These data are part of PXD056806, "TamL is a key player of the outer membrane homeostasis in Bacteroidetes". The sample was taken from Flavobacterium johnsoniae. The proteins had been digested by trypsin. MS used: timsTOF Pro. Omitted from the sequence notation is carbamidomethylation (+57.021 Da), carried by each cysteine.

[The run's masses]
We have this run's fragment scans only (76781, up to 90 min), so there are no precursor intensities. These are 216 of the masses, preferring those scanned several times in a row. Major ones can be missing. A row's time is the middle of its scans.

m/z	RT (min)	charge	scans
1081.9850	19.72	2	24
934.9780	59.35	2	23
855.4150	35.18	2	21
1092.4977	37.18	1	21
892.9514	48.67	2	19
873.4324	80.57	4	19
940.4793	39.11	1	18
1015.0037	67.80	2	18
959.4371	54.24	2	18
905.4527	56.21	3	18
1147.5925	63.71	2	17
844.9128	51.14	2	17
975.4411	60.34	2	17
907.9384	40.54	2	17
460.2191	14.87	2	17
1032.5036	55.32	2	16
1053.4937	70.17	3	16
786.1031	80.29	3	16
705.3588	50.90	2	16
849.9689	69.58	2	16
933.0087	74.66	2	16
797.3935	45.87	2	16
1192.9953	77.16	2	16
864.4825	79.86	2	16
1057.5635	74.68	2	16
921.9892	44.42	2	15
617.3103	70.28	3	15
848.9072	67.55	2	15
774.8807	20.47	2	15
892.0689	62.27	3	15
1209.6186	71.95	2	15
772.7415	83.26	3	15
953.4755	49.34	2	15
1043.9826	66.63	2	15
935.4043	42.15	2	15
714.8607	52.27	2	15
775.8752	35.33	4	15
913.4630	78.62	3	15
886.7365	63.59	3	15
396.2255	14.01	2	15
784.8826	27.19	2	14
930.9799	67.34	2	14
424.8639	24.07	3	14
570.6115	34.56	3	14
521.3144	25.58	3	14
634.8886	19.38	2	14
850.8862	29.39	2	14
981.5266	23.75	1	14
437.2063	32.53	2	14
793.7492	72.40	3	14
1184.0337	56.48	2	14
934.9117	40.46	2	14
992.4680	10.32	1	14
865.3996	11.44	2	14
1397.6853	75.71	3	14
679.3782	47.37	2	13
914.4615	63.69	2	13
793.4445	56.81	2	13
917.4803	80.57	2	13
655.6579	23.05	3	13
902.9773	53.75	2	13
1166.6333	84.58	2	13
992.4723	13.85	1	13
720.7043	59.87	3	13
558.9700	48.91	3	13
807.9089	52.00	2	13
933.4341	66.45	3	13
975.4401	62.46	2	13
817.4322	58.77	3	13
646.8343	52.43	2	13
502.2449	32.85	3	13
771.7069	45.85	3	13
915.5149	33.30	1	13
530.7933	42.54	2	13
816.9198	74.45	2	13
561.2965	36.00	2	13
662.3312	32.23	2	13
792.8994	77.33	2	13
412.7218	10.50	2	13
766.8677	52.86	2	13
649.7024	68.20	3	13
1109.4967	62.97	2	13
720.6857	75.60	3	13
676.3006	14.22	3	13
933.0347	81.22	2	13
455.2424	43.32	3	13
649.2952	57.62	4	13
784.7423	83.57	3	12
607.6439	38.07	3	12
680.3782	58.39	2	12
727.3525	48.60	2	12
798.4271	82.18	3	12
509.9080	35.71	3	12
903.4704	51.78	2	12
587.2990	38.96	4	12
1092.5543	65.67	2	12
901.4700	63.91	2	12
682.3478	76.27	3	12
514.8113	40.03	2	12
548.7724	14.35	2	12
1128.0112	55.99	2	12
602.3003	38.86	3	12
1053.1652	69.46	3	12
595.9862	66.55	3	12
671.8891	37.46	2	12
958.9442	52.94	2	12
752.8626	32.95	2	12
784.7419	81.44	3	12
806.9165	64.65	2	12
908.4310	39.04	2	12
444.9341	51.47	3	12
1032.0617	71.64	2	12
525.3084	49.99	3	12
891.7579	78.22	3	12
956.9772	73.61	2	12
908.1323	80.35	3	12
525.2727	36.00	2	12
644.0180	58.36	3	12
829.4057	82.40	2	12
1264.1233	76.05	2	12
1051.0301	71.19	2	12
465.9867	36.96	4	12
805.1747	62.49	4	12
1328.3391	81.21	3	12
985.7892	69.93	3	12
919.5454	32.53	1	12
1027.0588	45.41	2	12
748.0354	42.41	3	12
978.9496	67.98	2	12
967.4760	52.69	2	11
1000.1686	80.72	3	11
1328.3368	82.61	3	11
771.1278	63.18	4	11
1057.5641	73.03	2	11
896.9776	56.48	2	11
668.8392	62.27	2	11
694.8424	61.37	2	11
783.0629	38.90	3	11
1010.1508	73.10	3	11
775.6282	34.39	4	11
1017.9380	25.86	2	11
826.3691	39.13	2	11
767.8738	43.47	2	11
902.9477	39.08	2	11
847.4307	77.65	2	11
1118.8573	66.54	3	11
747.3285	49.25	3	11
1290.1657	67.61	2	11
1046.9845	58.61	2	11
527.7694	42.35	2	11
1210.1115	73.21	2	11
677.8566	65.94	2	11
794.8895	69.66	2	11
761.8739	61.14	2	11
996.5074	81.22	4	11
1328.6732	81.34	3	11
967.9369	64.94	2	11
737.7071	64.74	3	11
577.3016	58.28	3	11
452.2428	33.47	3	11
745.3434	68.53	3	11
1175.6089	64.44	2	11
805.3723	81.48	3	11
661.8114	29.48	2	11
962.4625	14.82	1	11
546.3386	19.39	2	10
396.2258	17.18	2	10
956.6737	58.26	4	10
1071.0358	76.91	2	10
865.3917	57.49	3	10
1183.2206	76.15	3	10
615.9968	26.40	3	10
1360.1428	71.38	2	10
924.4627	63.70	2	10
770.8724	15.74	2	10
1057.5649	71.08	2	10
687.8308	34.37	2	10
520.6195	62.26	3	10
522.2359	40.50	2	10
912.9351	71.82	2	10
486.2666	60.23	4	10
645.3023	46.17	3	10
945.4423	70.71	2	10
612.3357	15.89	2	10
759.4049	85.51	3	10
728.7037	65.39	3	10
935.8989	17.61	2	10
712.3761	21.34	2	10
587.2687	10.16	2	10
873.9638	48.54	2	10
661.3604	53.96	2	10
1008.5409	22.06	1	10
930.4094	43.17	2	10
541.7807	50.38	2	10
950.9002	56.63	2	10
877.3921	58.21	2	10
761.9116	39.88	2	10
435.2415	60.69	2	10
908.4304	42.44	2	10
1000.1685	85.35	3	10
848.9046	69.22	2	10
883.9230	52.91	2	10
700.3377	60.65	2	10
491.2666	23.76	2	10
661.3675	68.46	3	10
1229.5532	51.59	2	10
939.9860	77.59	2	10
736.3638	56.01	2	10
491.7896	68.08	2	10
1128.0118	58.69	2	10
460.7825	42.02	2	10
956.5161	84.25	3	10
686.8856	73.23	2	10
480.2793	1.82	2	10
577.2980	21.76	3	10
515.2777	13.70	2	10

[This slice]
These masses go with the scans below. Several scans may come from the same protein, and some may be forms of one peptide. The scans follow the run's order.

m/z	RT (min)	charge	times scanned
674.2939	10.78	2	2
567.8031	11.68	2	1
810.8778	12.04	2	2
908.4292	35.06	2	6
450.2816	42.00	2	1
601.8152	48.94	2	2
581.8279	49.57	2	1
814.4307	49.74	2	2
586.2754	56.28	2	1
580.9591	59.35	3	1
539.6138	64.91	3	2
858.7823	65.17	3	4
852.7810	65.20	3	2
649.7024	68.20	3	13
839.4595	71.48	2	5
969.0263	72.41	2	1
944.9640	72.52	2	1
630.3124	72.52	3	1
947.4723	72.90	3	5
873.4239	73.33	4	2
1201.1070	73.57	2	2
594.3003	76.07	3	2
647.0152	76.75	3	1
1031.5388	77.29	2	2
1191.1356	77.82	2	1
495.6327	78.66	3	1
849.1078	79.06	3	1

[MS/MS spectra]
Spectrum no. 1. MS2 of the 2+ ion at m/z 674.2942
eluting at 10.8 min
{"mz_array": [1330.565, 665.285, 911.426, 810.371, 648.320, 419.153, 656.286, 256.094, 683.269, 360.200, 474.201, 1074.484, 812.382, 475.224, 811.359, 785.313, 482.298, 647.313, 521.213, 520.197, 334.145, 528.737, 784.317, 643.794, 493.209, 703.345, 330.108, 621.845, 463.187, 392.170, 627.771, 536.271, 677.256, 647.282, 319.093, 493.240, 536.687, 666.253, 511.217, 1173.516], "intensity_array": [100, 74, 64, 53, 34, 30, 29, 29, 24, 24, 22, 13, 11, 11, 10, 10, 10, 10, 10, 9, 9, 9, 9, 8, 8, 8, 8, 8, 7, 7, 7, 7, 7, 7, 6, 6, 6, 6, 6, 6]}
First choice: GTDYTYTADGQR, 99%
Assigned peaks: 665.29 -> p-H2O++ | 911.43 -> y8 | 810.37 -> y7 | 419.15 -> b4-H2O | 256.09 -> b3-H2O | 683.27 -> b6-H2O | 360.20 -> y3 | 1074.48 -> y9 | 475.22 -> y4 | 647.31 -> y6 | 520.20 -> b5-H2O | 528.74 -> y9-H2O++ | 784.32 -> b7-H2O

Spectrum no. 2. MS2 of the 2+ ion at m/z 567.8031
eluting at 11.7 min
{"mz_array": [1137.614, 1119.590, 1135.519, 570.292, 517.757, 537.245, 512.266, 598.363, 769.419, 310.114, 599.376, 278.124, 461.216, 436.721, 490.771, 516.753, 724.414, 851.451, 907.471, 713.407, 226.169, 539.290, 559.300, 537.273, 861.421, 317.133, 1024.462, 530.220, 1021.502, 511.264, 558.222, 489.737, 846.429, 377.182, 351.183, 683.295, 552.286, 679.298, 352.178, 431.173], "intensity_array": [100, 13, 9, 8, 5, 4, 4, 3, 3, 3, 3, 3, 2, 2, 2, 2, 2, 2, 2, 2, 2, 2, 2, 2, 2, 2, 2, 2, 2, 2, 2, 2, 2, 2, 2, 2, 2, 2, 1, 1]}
First choice: INGHDPQVVR, 90%
Assigned peaks: 537.25 -> b5 | 598.36 -> y5 | 907.47 -> y8 | 713.41 -> y6 | 559.30 -> p-NH3++ | 861.42 -> b8 | 1021.50 -> y9 | 511.26 -> y9++

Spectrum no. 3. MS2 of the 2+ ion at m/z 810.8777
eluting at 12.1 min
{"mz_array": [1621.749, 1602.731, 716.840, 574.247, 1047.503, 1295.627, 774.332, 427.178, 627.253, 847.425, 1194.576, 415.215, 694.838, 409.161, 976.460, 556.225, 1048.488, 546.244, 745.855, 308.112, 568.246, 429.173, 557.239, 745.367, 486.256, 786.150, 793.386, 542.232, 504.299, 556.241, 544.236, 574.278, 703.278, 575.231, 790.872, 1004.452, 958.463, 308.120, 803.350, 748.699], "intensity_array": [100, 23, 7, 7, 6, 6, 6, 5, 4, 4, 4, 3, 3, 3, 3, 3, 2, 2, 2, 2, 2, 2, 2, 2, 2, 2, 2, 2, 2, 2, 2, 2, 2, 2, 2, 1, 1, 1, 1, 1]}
First choice: no peptide assigned

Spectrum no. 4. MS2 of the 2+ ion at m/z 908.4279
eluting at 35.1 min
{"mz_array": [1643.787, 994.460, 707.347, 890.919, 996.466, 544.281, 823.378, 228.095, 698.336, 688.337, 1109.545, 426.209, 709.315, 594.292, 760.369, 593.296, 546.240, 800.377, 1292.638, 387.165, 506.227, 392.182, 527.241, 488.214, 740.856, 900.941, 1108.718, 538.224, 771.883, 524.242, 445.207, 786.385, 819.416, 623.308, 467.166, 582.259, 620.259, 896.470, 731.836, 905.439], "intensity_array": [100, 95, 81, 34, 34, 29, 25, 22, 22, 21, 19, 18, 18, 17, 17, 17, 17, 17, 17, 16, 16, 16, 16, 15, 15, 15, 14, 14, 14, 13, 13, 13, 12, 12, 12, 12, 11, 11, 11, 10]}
First choice: TAYSTGGAITN(deam)AYTNGPR, 75%
Assigned peaks: 1643.79 -> y16 | 994.46 -> y9 | 707.35 -> y6 | 544.28 -> y5 | 688.34 -> y14-H2O++ | 426.21 -> y4-NH3 | 709.32 -> b8 | 760.37 -> y7-H2O | 1292.64 -> y13 | 506.23 -> b5-H2O | 740.86 -> y15++ | 524.24 -> b5 | 620.26 -> b7-H2O | 731.84 -> y15-H2O++ | 905.44 -> b10-H2O

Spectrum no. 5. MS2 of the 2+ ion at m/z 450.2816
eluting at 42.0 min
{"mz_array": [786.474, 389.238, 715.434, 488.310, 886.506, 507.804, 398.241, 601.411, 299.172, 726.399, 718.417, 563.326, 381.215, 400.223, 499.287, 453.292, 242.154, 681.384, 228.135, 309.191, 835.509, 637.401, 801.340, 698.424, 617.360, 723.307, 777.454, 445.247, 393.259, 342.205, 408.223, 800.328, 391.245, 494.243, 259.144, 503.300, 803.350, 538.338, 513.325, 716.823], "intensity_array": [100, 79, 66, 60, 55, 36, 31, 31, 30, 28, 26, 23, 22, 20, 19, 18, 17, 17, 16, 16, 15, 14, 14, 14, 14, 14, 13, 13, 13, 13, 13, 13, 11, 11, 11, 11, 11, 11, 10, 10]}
First choice: IANIVLEK, 95%
Assigned peaks: 786.47 -> y7 | 389.24 -> y3 | 715.43 -> y6 | 488.31 -> y4 | 398.24 -> internal-ANIV | 299.17 -> b3 | 342.21 -> internal-VLE

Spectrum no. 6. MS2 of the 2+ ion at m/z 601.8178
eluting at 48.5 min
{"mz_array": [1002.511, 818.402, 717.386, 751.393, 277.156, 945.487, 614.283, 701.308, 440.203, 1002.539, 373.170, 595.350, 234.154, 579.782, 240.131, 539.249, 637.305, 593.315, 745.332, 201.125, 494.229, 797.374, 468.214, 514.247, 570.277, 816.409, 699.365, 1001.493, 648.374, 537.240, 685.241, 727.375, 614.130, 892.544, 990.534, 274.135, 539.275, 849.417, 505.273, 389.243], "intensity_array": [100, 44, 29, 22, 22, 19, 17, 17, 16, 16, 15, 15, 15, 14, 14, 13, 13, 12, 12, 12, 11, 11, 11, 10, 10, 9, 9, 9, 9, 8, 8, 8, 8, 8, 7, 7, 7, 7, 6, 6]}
First choice: TVGDLNDVIEK, 99%
Assigned peaks: 1002.51 -> y9 | 717.39 -> y6 | 945.49 -> y8 | 373.17 -> b4 | 240.13 -> b3-H2O | 201.13 -> b2 | 797.37 -> b8-NH3 | 699.37 -> y6-H2O | 389.24 -> y3

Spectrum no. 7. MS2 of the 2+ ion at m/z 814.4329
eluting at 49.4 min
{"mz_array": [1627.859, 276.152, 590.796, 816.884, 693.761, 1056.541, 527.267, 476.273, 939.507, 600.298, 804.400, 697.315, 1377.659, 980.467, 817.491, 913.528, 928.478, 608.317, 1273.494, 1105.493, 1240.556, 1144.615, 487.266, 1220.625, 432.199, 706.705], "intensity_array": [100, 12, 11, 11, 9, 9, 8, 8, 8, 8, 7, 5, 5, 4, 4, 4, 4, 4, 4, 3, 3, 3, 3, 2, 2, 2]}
First choice: TVGDLNDVIEKAPEK, 90%
Assigned peaks: 1627.86 -> p | 276.15 -> y2 | 1056.54 -> b10 | 600.30 -> b6 | 697.32 -> b7-H2O | 913.53 -> y8

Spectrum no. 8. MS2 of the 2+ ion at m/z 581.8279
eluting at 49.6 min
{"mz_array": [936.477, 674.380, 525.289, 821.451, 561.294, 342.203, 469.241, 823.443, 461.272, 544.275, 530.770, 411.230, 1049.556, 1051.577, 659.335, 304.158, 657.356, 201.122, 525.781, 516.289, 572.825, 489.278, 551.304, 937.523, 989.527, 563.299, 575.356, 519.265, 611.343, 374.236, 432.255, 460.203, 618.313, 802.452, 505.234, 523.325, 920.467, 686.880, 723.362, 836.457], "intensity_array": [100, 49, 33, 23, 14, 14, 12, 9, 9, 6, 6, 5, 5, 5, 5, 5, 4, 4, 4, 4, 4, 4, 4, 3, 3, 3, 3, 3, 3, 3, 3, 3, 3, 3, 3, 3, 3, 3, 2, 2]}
First choice: LIDFIEKER, 99%
Assigned peaks: 936.48 -> y7 | 674.38 -> y5 | 525.29 -> y8++ | 821.45 -> y6 | 561.29 -> y4 | 342.20 -> b3 | 461.27 -> a4 | 544.28 -> y4-NH3 | 411.23 -> y6++ | 1049.56 -> y8 | 304.16 -> y2 | 657.36 -> y5-NH3 | 516.29 -> y8-H2O++ | 572.83 -> p-H2O++ | 489.28 -> b4 | 432.26 -> y3

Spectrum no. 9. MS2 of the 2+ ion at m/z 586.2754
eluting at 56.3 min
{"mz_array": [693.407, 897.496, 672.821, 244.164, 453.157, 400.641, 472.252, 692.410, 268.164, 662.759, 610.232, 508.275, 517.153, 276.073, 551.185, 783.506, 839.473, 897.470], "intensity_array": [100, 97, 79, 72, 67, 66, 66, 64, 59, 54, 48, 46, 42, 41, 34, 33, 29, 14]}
First choice: DCGFAITYPK, 99%
Assigned peaks: 244.16 -> y2 | 692.41 -> y6 | 508.28 -> y4 | 551.19 -> b5 | 839.47 -> y7

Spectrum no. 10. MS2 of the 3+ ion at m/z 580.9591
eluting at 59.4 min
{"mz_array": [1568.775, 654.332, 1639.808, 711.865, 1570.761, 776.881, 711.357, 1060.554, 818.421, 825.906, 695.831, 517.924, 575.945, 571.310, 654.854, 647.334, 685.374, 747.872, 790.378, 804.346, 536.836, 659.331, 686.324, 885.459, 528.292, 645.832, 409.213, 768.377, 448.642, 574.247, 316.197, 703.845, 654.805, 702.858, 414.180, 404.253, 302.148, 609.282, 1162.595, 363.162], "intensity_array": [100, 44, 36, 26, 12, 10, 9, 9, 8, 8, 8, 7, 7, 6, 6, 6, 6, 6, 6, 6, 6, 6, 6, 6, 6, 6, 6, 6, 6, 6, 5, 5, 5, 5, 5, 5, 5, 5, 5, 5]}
First choice: TAFNFTLEHFEKEK, 90%
Assigned peaks: 1568.78 -> y12 | 654.33 -> y10++ | 1639.81 -> y13 | 711.36 -> y11++ | 409.21 -> y6++ | 414.18 -> internal-EHF | 404.25 -> y3 | 302.15 -> b3-H2O

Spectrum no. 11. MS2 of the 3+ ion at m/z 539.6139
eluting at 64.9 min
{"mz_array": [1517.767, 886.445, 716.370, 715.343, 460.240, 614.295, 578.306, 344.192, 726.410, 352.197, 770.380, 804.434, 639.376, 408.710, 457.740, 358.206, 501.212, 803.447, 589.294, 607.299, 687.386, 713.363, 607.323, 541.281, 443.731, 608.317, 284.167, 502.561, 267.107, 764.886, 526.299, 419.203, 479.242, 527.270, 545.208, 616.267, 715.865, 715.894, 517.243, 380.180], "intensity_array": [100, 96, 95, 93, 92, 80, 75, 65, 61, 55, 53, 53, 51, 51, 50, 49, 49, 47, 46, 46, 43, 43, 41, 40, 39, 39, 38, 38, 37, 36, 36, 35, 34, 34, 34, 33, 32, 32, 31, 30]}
First choice: VSFEHLTPVFPSEK, 90%
Assigned peaks: 1517.77 -> y13 | 460.24 -> y4 | 589.29 -> y5-H2O | 607.30 -> y5 | 713.36 -> b6 | 443.73 -> y8-H2O++ | 715.87 -> y12++

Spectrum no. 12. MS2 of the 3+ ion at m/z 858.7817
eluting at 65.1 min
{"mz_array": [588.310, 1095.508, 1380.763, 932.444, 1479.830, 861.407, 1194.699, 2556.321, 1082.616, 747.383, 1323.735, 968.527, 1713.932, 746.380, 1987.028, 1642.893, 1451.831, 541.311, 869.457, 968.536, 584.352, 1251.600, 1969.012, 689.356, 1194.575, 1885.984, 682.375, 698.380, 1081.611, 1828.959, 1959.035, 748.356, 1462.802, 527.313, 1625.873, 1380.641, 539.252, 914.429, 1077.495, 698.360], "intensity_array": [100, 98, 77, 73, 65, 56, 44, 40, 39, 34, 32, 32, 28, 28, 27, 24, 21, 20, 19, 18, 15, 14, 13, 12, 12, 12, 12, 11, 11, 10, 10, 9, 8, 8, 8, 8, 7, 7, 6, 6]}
First choice: RNTLVNGGGVILEGVYADGTPNTTR, 99%
Assigned peaks: 588.31 -> y5 | 1095.51 -> y10 | 1380.76 -> b14 | 932.44 -> y9 | 1479.83 -> b15 | 861.41 -> y8 | 1194.70 -> b12 | 1323.74 -> b13 | 968.53 -> b10 | 1713.93 -> b17 | 746.38 -> y7 | 1987.03 -> b20 | 1642.89 -> b16 | 1451.83 -> a15 | 541.31 -> b11++ | 869.46 -> b9 | 584.35 -> b5 | 1251.60 -> y12 | 1969.01 -> b20-H2O | 689.36 -> y6 | 1194.58 -> y11 | 1885.98 -> b19 | 682.38 -> b14-NH3++ | 1081.61 -> b11 | 1828.96 -> b18 | 1959.04 -> a20 | 1462.80 -> b15-NH3 | 1625.87 -> b16-NH3 | 1380.64 -> y13 | 539.25 -> y10-H2O++ | 914.43 -> y9-H2O | 1077.50 -> y10-H2O

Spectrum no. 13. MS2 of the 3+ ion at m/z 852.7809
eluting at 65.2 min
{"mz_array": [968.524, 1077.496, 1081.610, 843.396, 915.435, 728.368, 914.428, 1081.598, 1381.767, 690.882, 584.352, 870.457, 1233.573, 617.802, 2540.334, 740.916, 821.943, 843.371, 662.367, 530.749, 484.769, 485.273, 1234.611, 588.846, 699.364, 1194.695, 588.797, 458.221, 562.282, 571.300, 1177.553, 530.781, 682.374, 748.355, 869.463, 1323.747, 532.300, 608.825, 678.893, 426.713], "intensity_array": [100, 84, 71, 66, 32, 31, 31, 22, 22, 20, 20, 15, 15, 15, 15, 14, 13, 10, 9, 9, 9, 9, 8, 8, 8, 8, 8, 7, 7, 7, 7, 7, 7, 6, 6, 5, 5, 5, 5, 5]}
First choice: RNTLVNGGGVILEGVYADGT(-h2o)PNTTR, 10%; RNTLVNGGGVILEGVYADGTPNT(-h2o)TR, 10%; RNTLVNGGGVILEGVYADGTPNTT(-h2o)R, 10%
Assigned peaks (top candidate): 968.52 -> b10 | 1077.50 -> y10 | 1081.61 -> b11 | 843.40 -> y8 | 915.44 -> y9 M+1 | 728.37 -> y7 | 914.43 -> y9 | 690.88 -> b14++ | 584.35 -> b5 | 1233.57 -> y12 | 821.94 -> b16++ | 662.37 -> b13++ | 530.75 -> y10-NH3++ | 484.77 -> b10++ | 485.27 -> b10++ M+1 | 588.85 -> b12-H2O++ | 1194.70 -> b12 | 588.80 -> y11++ | 682.37 -> b14-NH3++ | 869.46 -> b9 | 1323.75 -> b13 | 532.30 -> b11-H2O++ | 426.71 -> b9-NH3++

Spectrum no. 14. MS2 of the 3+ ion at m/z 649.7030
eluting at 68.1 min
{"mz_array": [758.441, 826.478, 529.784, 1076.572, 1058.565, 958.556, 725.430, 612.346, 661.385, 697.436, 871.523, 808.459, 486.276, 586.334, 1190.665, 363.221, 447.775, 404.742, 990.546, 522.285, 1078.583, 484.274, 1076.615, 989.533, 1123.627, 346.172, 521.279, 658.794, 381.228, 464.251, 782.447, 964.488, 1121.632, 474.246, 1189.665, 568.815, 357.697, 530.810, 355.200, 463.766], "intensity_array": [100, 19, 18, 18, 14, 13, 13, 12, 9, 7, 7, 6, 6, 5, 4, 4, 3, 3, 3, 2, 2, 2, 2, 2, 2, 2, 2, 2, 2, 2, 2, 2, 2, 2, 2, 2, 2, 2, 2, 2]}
First choice: LREVNITYSLPSSLVQK, 90%
Assigned peaks: 758.44 -> y7 | 826.48 -> b7 | 529.78 -> b9-H2O++ | 1076.57 -> b9 | 1058.57 -> b9-H2O | 958.56 -> y9 | 725.43 -> b6 | 612.35 -> b5 | 661.39 -> y6 | 697.44 -> a6 | 871.52 -> y8 | 808.46 -> b7-H2O | 363.22 -> b6++ | 484.27 -> internal-PSSLV | 989.53 -> b8 | 381.23 -> b3-H2O | 1189.67 -> b10

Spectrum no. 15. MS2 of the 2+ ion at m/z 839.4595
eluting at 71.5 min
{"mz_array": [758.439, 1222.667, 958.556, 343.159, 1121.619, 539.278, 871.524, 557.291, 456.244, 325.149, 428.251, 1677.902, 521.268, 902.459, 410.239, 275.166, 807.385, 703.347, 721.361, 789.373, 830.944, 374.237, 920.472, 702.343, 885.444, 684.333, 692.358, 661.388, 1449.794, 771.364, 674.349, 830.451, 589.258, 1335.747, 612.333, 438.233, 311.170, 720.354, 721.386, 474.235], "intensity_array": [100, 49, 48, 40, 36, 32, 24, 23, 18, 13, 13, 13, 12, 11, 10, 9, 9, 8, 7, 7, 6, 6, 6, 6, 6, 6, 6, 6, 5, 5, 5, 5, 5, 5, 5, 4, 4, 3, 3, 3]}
Against scan 14, the neutral mass is about 269.18 Da lighter. Recurring here: that scan's y6, y7, y8 and y9. Moved by the same mass: that scan's b5 to 343.16 (b3 here), b6 to 456.24 (b4 here), b7 to 557.29 (b5 here), b8 to 720.35 (b6 here), b9 to 807.39 (b7 here).
First choice: EVNITYSLPSSLVQK, 99%
Assigned peaks: 758.44 -> y7 | 1222.67 -> y11 | 958.56 -> y9 | 343.16 -> b3 | 1121.62 -> y10 | 539.28 -> b5-H2O | 871.52 -> y8 | 557.29 -> b5 | 456.24 -> b4 | 325.15 -> b3-H2O | 428.25 -> a4 | 1677.90 -> p | 902.46 -> b8-H2O | 807.39 -> b7 | 789.37 -> b7-H2O | 830.94 -> p-NH3++ | 374.24 -> y3 | 920.47 -> b8 | 702.34 -> b6-H2O | 692.36 -> a6 | 661.39 -> y6 | 1449.79 -> y13 | 830.45 -> p-H2O++ | 1335.75 -> y12 | 612.33 -> internal-PSSLVQ | 438.23 -> b4-H2O | 720.35 -> b6

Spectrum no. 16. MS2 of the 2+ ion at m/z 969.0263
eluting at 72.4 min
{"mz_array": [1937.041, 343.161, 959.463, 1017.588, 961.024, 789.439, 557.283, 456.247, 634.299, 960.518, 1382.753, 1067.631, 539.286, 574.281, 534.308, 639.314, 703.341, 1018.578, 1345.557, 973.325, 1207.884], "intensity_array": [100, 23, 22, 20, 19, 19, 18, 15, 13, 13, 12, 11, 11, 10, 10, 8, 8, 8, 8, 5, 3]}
Relative to scan 15, this peptide measures about 259.13 Da heavier. Shared peaks include that scan's b3, b4 and b5. Moved by the same mass: scan 15's y7 to 1017.59 (y9 here).
First choice: EVNITYSLPSSLVQKMK, 90%
Assigned peaks: 1937.04 -> p | 343.16 -> b3 | 1017.59 -> y9 | 961.02 -> p-NH3++ M+1 | 789.44 -> y14-NH3++ | 557.28 -> b5 | 456.25 -> b4 | 960.52 -> p-NH3++ | 539.29 -> b5-H2O | 534.31 -> y4 | 703.34 -> b6-NH3

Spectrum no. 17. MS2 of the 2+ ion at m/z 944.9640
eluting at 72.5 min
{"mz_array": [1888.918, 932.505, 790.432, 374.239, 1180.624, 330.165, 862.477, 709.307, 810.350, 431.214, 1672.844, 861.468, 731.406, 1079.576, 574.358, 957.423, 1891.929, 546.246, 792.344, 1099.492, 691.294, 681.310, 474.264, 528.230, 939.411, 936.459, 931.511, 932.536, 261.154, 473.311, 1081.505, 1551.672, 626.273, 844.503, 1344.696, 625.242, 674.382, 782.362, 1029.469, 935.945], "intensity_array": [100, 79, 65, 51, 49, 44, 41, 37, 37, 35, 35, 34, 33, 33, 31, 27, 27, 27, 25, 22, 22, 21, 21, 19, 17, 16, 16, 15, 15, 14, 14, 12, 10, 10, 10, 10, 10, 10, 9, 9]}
First choice: SELTDYTFAASETVLNK, 99%
Assigned peaks: 1888.92 -> p | 932.51 -> y9 | 790.43 -> y7 | 374.24 -> y3 | 1180.62 -> y11 | 330.17 -> b3 | 709.31 -> b6 | 810.35 -> b7 | 431.21 -> b4 | 1672.84 -> y15 | 861.47 -> y8 | 1079.58 -> y10 | 574.36 -> y5 | 957.42 -> b8 | 546.25 -> b5 | 792.34 -> b7-H2O | 1099.49 -> b10 | 691.29 -> b6-H2O | 681.31 -> a6 | 528.23 -> b5-H2O | 939.41 -> b8-H2O | 936.46 -> p-NH3++ | 261.15 -> y2 | 473.31 -> y4 | 782.36 -> a7 | 935.95 -> p-H2O++

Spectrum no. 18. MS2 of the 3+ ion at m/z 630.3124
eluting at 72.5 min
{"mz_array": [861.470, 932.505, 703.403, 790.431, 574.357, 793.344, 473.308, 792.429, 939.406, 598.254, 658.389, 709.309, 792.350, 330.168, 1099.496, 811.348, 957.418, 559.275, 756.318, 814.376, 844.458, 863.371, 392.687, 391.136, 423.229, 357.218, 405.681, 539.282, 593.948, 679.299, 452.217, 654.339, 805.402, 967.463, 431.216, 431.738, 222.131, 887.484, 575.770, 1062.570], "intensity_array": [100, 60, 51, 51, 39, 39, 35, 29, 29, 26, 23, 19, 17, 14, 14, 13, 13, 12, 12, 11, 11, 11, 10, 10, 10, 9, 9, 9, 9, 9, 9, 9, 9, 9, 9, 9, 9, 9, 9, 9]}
The same neutral mass as scan 17, in a different charge state and at about the same time. Recurring here: that scan's b6, b8, b10, y4, y5, y7, y8 and y9.
First choice: SELTDYTFAASETVLNK, 99%
Assigned peaks: 861.47 -> y8 | 932.51 -> y9 | 703.40 -> y6 | 790.43 -> y7 | 574.36 -> y5 | 473.31 -> y4 | 939.41 -> b8-H2O | 709.31 -> b6 | 792.35 -> b7-H2O | 330.17 -> b3 | 1099.50 -> b10 | 957.42 -> b8 | 357.22 -> y3-NH3 | 431.22 -> b4

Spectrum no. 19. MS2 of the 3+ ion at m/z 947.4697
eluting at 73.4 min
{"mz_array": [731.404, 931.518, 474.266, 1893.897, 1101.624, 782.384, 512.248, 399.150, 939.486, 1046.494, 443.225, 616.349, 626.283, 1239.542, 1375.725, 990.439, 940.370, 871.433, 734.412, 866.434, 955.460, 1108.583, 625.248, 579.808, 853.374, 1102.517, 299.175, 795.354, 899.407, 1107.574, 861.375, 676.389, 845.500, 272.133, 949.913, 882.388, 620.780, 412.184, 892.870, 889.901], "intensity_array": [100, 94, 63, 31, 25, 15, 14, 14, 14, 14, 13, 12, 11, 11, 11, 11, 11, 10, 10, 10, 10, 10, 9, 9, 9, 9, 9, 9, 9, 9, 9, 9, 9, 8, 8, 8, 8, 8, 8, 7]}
First choice: NIPDADPESGLGSN(deam)VGSQGLSIGSLPTTR, 30%; NIPDADPESGLGSNVGSQ(deam)GLSIGSLPTTR, 10%; NIPDADPESGLGSNVGSQGLSIGSLPTTR via the M+1 peak, 10%
Assigned peaks (top candidate): 731.40 -> y7 | 931.52 -> y9 | 474.27 -> y4 | 1101.62 -> y11 | 399.15 -> internal-PDAD | 626.28 -> b6 | 625.25 -> internal-PDADPE

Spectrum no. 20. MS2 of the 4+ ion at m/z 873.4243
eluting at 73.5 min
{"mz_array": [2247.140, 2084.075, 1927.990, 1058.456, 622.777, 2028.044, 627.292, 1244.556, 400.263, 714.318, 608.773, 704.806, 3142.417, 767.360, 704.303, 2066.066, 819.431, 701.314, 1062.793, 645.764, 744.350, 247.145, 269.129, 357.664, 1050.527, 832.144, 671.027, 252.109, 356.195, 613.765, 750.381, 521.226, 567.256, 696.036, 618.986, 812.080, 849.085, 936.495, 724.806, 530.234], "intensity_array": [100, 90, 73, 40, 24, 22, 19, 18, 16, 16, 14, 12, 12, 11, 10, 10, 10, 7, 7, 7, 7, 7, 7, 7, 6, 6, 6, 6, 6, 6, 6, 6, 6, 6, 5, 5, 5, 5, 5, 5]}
First choice: HGGDIFSTDQWYGVGTGLTNETAGNNDLGIPKR, 90%
Assigned peaks: 2247.14 -> y22 | 2084.08 -> y21 | 1927.99 -> y19 | 1058.46 -> b10 | 622.78 -> b11++ | 627.29 -> b6 | 1244.56 -> b11 | 400.26 -> y3 | 714.32 -> b7 | 704.81 -> b12++ M+1 | 704.30 -> b12++ | 2066.07 -> y21-H2O | 357.66 -> b7++ | 252.11 -> b3 | 613.77 -> b11-H2O++ | 521.23 -> b10-NH3++

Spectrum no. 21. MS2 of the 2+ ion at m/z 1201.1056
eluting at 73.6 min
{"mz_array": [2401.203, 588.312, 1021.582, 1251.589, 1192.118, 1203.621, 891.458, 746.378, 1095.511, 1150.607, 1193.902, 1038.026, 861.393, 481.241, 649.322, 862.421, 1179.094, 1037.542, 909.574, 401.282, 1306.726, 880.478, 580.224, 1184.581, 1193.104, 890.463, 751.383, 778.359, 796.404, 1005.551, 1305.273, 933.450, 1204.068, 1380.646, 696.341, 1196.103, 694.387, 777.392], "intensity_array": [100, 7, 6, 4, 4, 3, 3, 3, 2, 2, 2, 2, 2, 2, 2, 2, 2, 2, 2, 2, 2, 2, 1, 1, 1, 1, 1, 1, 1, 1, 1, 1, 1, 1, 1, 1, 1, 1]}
First choice: N(-nh3)TLVNGGGVILEGVYADGTPNTTR, 20%; NTLVN(-nh3)GGGVILEGVYADGTPNTTR, 20%
Assigned peaks (top candidate): 2401.20 -> p | 588.31 -> y5 | 1021.58 -> b11 | 1251.59 -> y12 | 1192.12 -> p-H2O++ | 891.46 -> b10-NH3 | 746.38 -> y7 | 1095.51 -> y10 | 1150.61 -> b12 | 861.39 -> y8 | 890.46 -> b10-H2O | 778.36 -> b9-NH3 | 1380.65 -> y13 | 696.34 -> b8 | 777.39 -> b9-H2O

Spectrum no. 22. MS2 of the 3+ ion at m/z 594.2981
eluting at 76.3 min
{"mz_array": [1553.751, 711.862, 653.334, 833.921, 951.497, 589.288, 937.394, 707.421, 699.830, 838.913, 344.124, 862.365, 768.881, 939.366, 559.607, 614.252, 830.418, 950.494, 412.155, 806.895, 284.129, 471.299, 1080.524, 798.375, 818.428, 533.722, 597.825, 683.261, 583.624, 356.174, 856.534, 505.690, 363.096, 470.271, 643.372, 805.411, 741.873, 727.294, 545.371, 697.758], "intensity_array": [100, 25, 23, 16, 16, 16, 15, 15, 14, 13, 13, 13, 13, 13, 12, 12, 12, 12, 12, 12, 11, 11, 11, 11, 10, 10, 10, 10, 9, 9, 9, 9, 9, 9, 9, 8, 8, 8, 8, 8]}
First choice: NIMTELENEFGKEVK, 90%
Assigned peaks: 1553.75 -> y13 | 711.86 -> y12++ | 833.92 -> y14++ | 950.49 -> y8

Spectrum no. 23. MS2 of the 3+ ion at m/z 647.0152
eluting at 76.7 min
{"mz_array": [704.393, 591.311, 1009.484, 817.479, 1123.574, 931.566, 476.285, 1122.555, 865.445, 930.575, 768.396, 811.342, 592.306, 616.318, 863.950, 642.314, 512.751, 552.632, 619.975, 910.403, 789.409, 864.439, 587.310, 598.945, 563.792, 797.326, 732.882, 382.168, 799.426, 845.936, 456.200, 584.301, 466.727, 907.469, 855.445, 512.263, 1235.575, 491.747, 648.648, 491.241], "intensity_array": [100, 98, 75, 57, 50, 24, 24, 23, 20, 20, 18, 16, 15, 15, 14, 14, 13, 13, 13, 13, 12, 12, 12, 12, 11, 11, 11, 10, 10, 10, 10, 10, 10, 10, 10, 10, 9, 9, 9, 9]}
First choice: LVECGHDVVILLDSITR, 99%
Assigned peaks: 704.39 -> y6 | 591.31 -> y5 | 1009.48 -> b9 | 817.48 -> y7 | 476.29 -> y4 | 1122.56 -> b10 | 930.58 -> y8 | 811.34 -> b7 | 863.95 -> y15++ | 910.40 -> b8 | 799.43 -> y14++ | 855.45 -> y15-NH3++

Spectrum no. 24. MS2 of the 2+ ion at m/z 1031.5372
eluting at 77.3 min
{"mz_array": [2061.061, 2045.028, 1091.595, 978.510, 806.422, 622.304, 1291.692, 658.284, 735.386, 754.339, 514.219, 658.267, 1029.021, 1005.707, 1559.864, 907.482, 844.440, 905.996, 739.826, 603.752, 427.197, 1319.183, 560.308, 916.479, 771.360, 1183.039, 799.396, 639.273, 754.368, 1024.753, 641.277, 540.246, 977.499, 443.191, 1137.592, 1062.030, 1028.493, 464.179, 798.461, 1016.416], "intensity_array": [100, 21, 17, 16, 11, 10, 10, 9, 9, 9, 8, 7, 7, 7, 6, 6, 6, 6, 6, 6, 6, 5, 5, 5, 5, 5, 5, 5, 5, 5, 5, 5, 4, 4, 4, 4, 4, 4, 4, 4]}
First choice: NVENGGSLSIIATALTETGSK, 90%
Assigned peaks: 1091.60 -> y11 | 978.51 -> y10 | 806.42 -> y8 | 622.30 -> y6 | 1291.69 -> y13 | 658.28 -> b7 | 735.39 -> y7 | 754.34 -> b8-NH3 | 514.22 -> b5 | 907.48 -> y9 | 916.48 -> y19-NH3++ | 771.36 -> b8 | 1137.59 -> b12-H2O

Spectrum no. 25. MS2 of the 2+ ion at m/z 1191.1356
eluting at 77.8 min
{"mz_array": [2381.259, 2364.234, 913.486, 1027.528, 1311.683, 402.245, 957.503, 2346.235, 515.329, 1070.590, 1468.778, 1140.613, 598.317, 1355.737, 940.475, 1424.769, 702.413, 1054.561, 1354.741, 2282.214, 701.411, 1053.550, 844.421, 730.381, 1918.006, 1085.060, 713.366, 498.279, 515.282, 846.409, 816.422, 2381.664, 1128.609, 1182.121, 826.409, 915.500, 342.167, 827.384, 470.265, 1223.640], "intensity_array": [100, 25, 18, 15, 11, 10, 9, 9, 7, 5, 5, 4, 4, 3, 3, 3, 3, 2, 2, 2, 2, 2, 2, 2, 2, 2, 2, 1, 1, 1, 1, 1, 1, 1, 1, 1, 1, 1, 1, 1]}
First choice: VINTSTNNIIGNINPDWIGGIR, 99%
Assigned peaks: 2381.26 -> p | 913.49 -> y8 | 1027.53 -> y9 | 1311.68 -> y12 | 402.25 -> y4 | 957.50 -> b9 | 515.33 -> y5 | 1070.59 -> b10 | 1468.78 -> b14 | 1140.61 -> y10 | 598.32 -> b6-H2O | 1355.74 -> b13 M+1 | 940.48 -> b9-NH3 | 1424.77 -> y13 | 1354.74 -> b13 | 2282.21 -> y21 | 701.41 -> y6 | 1053.55 -> b10-NH3 | 844.42 -> b8 | 730.38 -> b7 | 1085.06 -> y20++ | 515.28 -> b5 | 816.42 -> y7 | 1182.12 -> p-H2O++ | 826.41 -> b8-H2O | 827.38 -> b8-NH3 | 1223.64 -> b12-H2O

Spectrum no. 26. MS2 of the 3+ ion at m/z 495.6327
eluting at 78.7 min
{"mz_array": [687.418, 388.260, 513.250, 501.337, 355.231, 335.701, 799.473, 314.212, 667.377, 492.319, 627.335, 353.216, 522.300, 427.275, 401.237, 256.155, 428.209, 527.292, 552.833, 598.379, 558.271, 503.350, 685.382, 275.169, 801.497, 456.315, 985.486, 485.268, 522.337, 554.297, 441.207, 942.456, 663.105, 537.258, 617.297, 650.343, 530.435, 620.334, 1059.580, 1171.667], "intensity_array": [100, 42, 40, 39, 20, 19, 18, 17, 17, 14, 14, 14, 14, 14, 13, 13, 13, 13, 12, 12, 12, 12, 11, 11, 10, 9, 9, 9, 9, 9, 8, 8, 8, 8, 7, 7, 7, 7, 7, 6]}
First choice: ISLIGSNLWIIQK, 99%
Assigned peaks: 687.42 -> y5 | 388.26 -> y3 | 501.34 -> y4 | 355.23 -> internal-IIQ | 335.70 -> y5-NH3++ | 314.21 -> b3 | 667.38 -> b7-H2O | 527.29 -> internal-NLWI | 685.38 -> b7 | 275.17 -> y2 | 1171.67 -> y10

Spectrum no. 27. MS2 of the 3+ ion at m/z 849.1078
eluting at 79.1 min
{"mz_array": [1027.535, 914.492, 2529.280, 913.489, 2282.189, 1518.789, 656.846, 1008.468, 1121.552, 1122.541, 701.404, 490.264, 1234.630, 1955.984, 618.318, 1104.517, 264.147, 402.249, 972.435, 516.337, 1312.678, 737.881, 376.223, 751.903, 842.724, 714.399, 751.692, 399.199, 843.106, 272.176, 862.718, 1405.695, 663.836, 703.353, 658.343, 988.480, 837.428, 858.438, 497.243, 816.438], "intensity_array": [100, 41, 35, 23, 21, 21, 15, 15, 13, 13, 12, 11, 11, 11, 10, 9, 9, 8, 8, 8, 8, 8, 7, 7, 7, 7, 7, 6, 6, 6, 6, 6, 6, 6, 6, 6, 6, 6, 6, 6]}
Relative to scan 25, the neutral mass is about 164.04 Da heavier. The peaks in common include that scan's y4, y6, y7, y8 and y9. Moved by the same mass: that scan's b8 to 1008.47 (b9 here), b9 to 1121.55 (b10 here), b10 to 1234.63 (b11 here), b13 to 1518.79 (b14 here).
First choice: YVINTSTN(deam)NIIGNINPDWIGGIR, 55%; YVINTSTNN(deam)IIGNINPDWIGGIR, 35%; YVIN(deam)TSTNNIIGNINPDWIGGIR, 5%
Assigned peaks (top candidate): 1027.54 -> y9 | 913.49 -> y8 | 1518.79 -> b14 | 1008.47 -> b9 | 1121.55 -> b10 | 701.40 -> y6 | 490.26 -> b4 | 1234.63 -> b11 | 1104.52 -> b10-NH3 | 402.25 -> y4 | 376.22 -> b3 | 399.20 -> internal-GNIN | 843.11 -> p-H2O+++ | 1405.70 -> b13 | 816.44 -> y7

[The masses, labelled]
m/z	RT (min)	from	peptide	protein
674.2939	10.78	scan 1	GTDYTYTADGQR	SusC-like TonB-dependent receptor (A5FMY7)
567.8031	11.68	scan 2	INGHDPQVVR	rho
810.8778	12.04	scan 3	unlabelled	-
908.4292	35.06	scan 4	TAYSTGGAITN(deam)AYTNGPR (uncertain)	SusC-like TonB-dependent receptor (A5FMY7), if the peptide is right
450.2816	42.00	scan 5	IANIVLEK	rho
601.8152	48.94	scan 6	TVGDLNDVIEK	Permease YjgP/YjgQ family protein (A5FNY9)
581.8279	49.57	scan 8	LIDFIEKER	Permease YjgP/YjgQ family protein (A5FNY9)
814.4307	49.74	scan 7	TVGDLNDVIEKAPEK	Permease YjgP/YjgQ family protein (A5FNY9)
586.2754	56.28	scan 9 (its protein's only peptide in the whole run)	DCGFAITYPK	gldD (rests on one peptide)
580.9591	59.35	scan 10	TAFNFTLEHFEKEK	Permease YjgP/YjgQ family protein (A5FNY9)
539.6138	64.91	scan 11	VSFEHLTPVFPSEK	rho
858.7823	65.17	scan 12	RNTLVNGGGVILEGVYADGTPNTTR	SusC-like TonB-dependent receptor (A5FMY7)
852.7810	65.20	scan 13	RNTLVNGGGVILEGVYADGT(-h2o)PNTTR (only a guess)	SusC-like TonB-dependent receptor (A5FMY7), if the peptide is right
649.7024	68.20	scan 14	LREVNITYSLPSSLVQK	SusC-like TonB-dependent receptor (A5FMY7)
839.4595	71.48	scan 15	EVNITYSLPSSLVQK	SusC-like TonB-dependent receptor (A5FMY7)
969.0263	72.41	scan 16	EVNITYSLPSSLVQKMK	SusC-like TonB-dependent receptor (A5FMY7)
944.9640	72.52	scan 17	SELTDYTFAASETVLNK	Aspartate kinase (A0A1M5H7T5)
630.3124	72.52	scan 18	SELTDYTFAASETVLNK	Aspartate kinase (A0A1M5H7T5)
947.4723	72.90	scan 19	NIPDADPESGLGSN(deam)VGSQGLSIGSLPTTR (only a guess)	SusC-like TonB-dependent receptor (A5FMY7), if the peptide is right
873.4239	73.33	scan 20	HGGDIFSTDQWYGVGTGLTNETAGNNDLGIPKR	SusC-like TonB-dependent receptor (A5FMY7)
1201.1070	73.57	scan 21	N(-nh3)TLVNGGGVILEGVYADGTPNTTR (only a guess)	SusC-like TonB-dependent receptor (A5FMY7), if the peptide is right
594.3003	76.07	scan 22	NIMTELENEFGKEVK	Aspartate kinase (A0A1M5H7T5)
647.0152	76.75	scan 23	LVECGHDVVILLDSITR	rho
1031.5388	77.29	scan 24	NVENGGSLSIIATALTETGSK	rho
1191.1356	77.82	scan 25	VINTSTNNIIGNINPDWIGGIR	SusC-like TonB-dependent receptor (A5FMY7)
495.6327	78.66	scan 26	ISLIGSNLWIIQK	SusC-like TonB-dependent receptor (A5FMY7)
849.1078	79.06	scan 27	YVINTSTN(deam)NIIGNINPDWIGGIR (site uncertain)	SusC-like TonB-dependent receptor (A5FMY7)

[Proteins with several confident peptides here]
- Scans 1, 12, 14, 15, 16, 20, 25, 26 and 27: 9 peptides of SusC-like TonB-dependent receptor (Fjoh_0403, A5FMY7). These scans cover residues 862-873, 882-904, 922-978, 1008-1026 and 1032-1044 of its 1083 residues. Scans 4, 13, 19 and 21 may belong here too.
- Scans 2, 5, 11, 23 and 24: 5 peptides of Transcription termination factor Rho (rho, A0A1M5IP70). These scans cover residues 306-315, 318-331, 426-433, 437-453 and 490-510 of its 602 residues.
- Scans 6, 7, 8 and 10: 4 peptides of Permease YjgP/YjgQ family protein (Fjoh_0044, A5FNY9). These scans cover residues 174-187, 215-229 and 255-263 of its 362 residues.
- Scans 17, 18 and 22: 2 peptides of Aspartate kinase (SAMN05444388_101735, A0A1M5H7T5). These scans cover residues 35-49 and 86-102 of its 218 residues.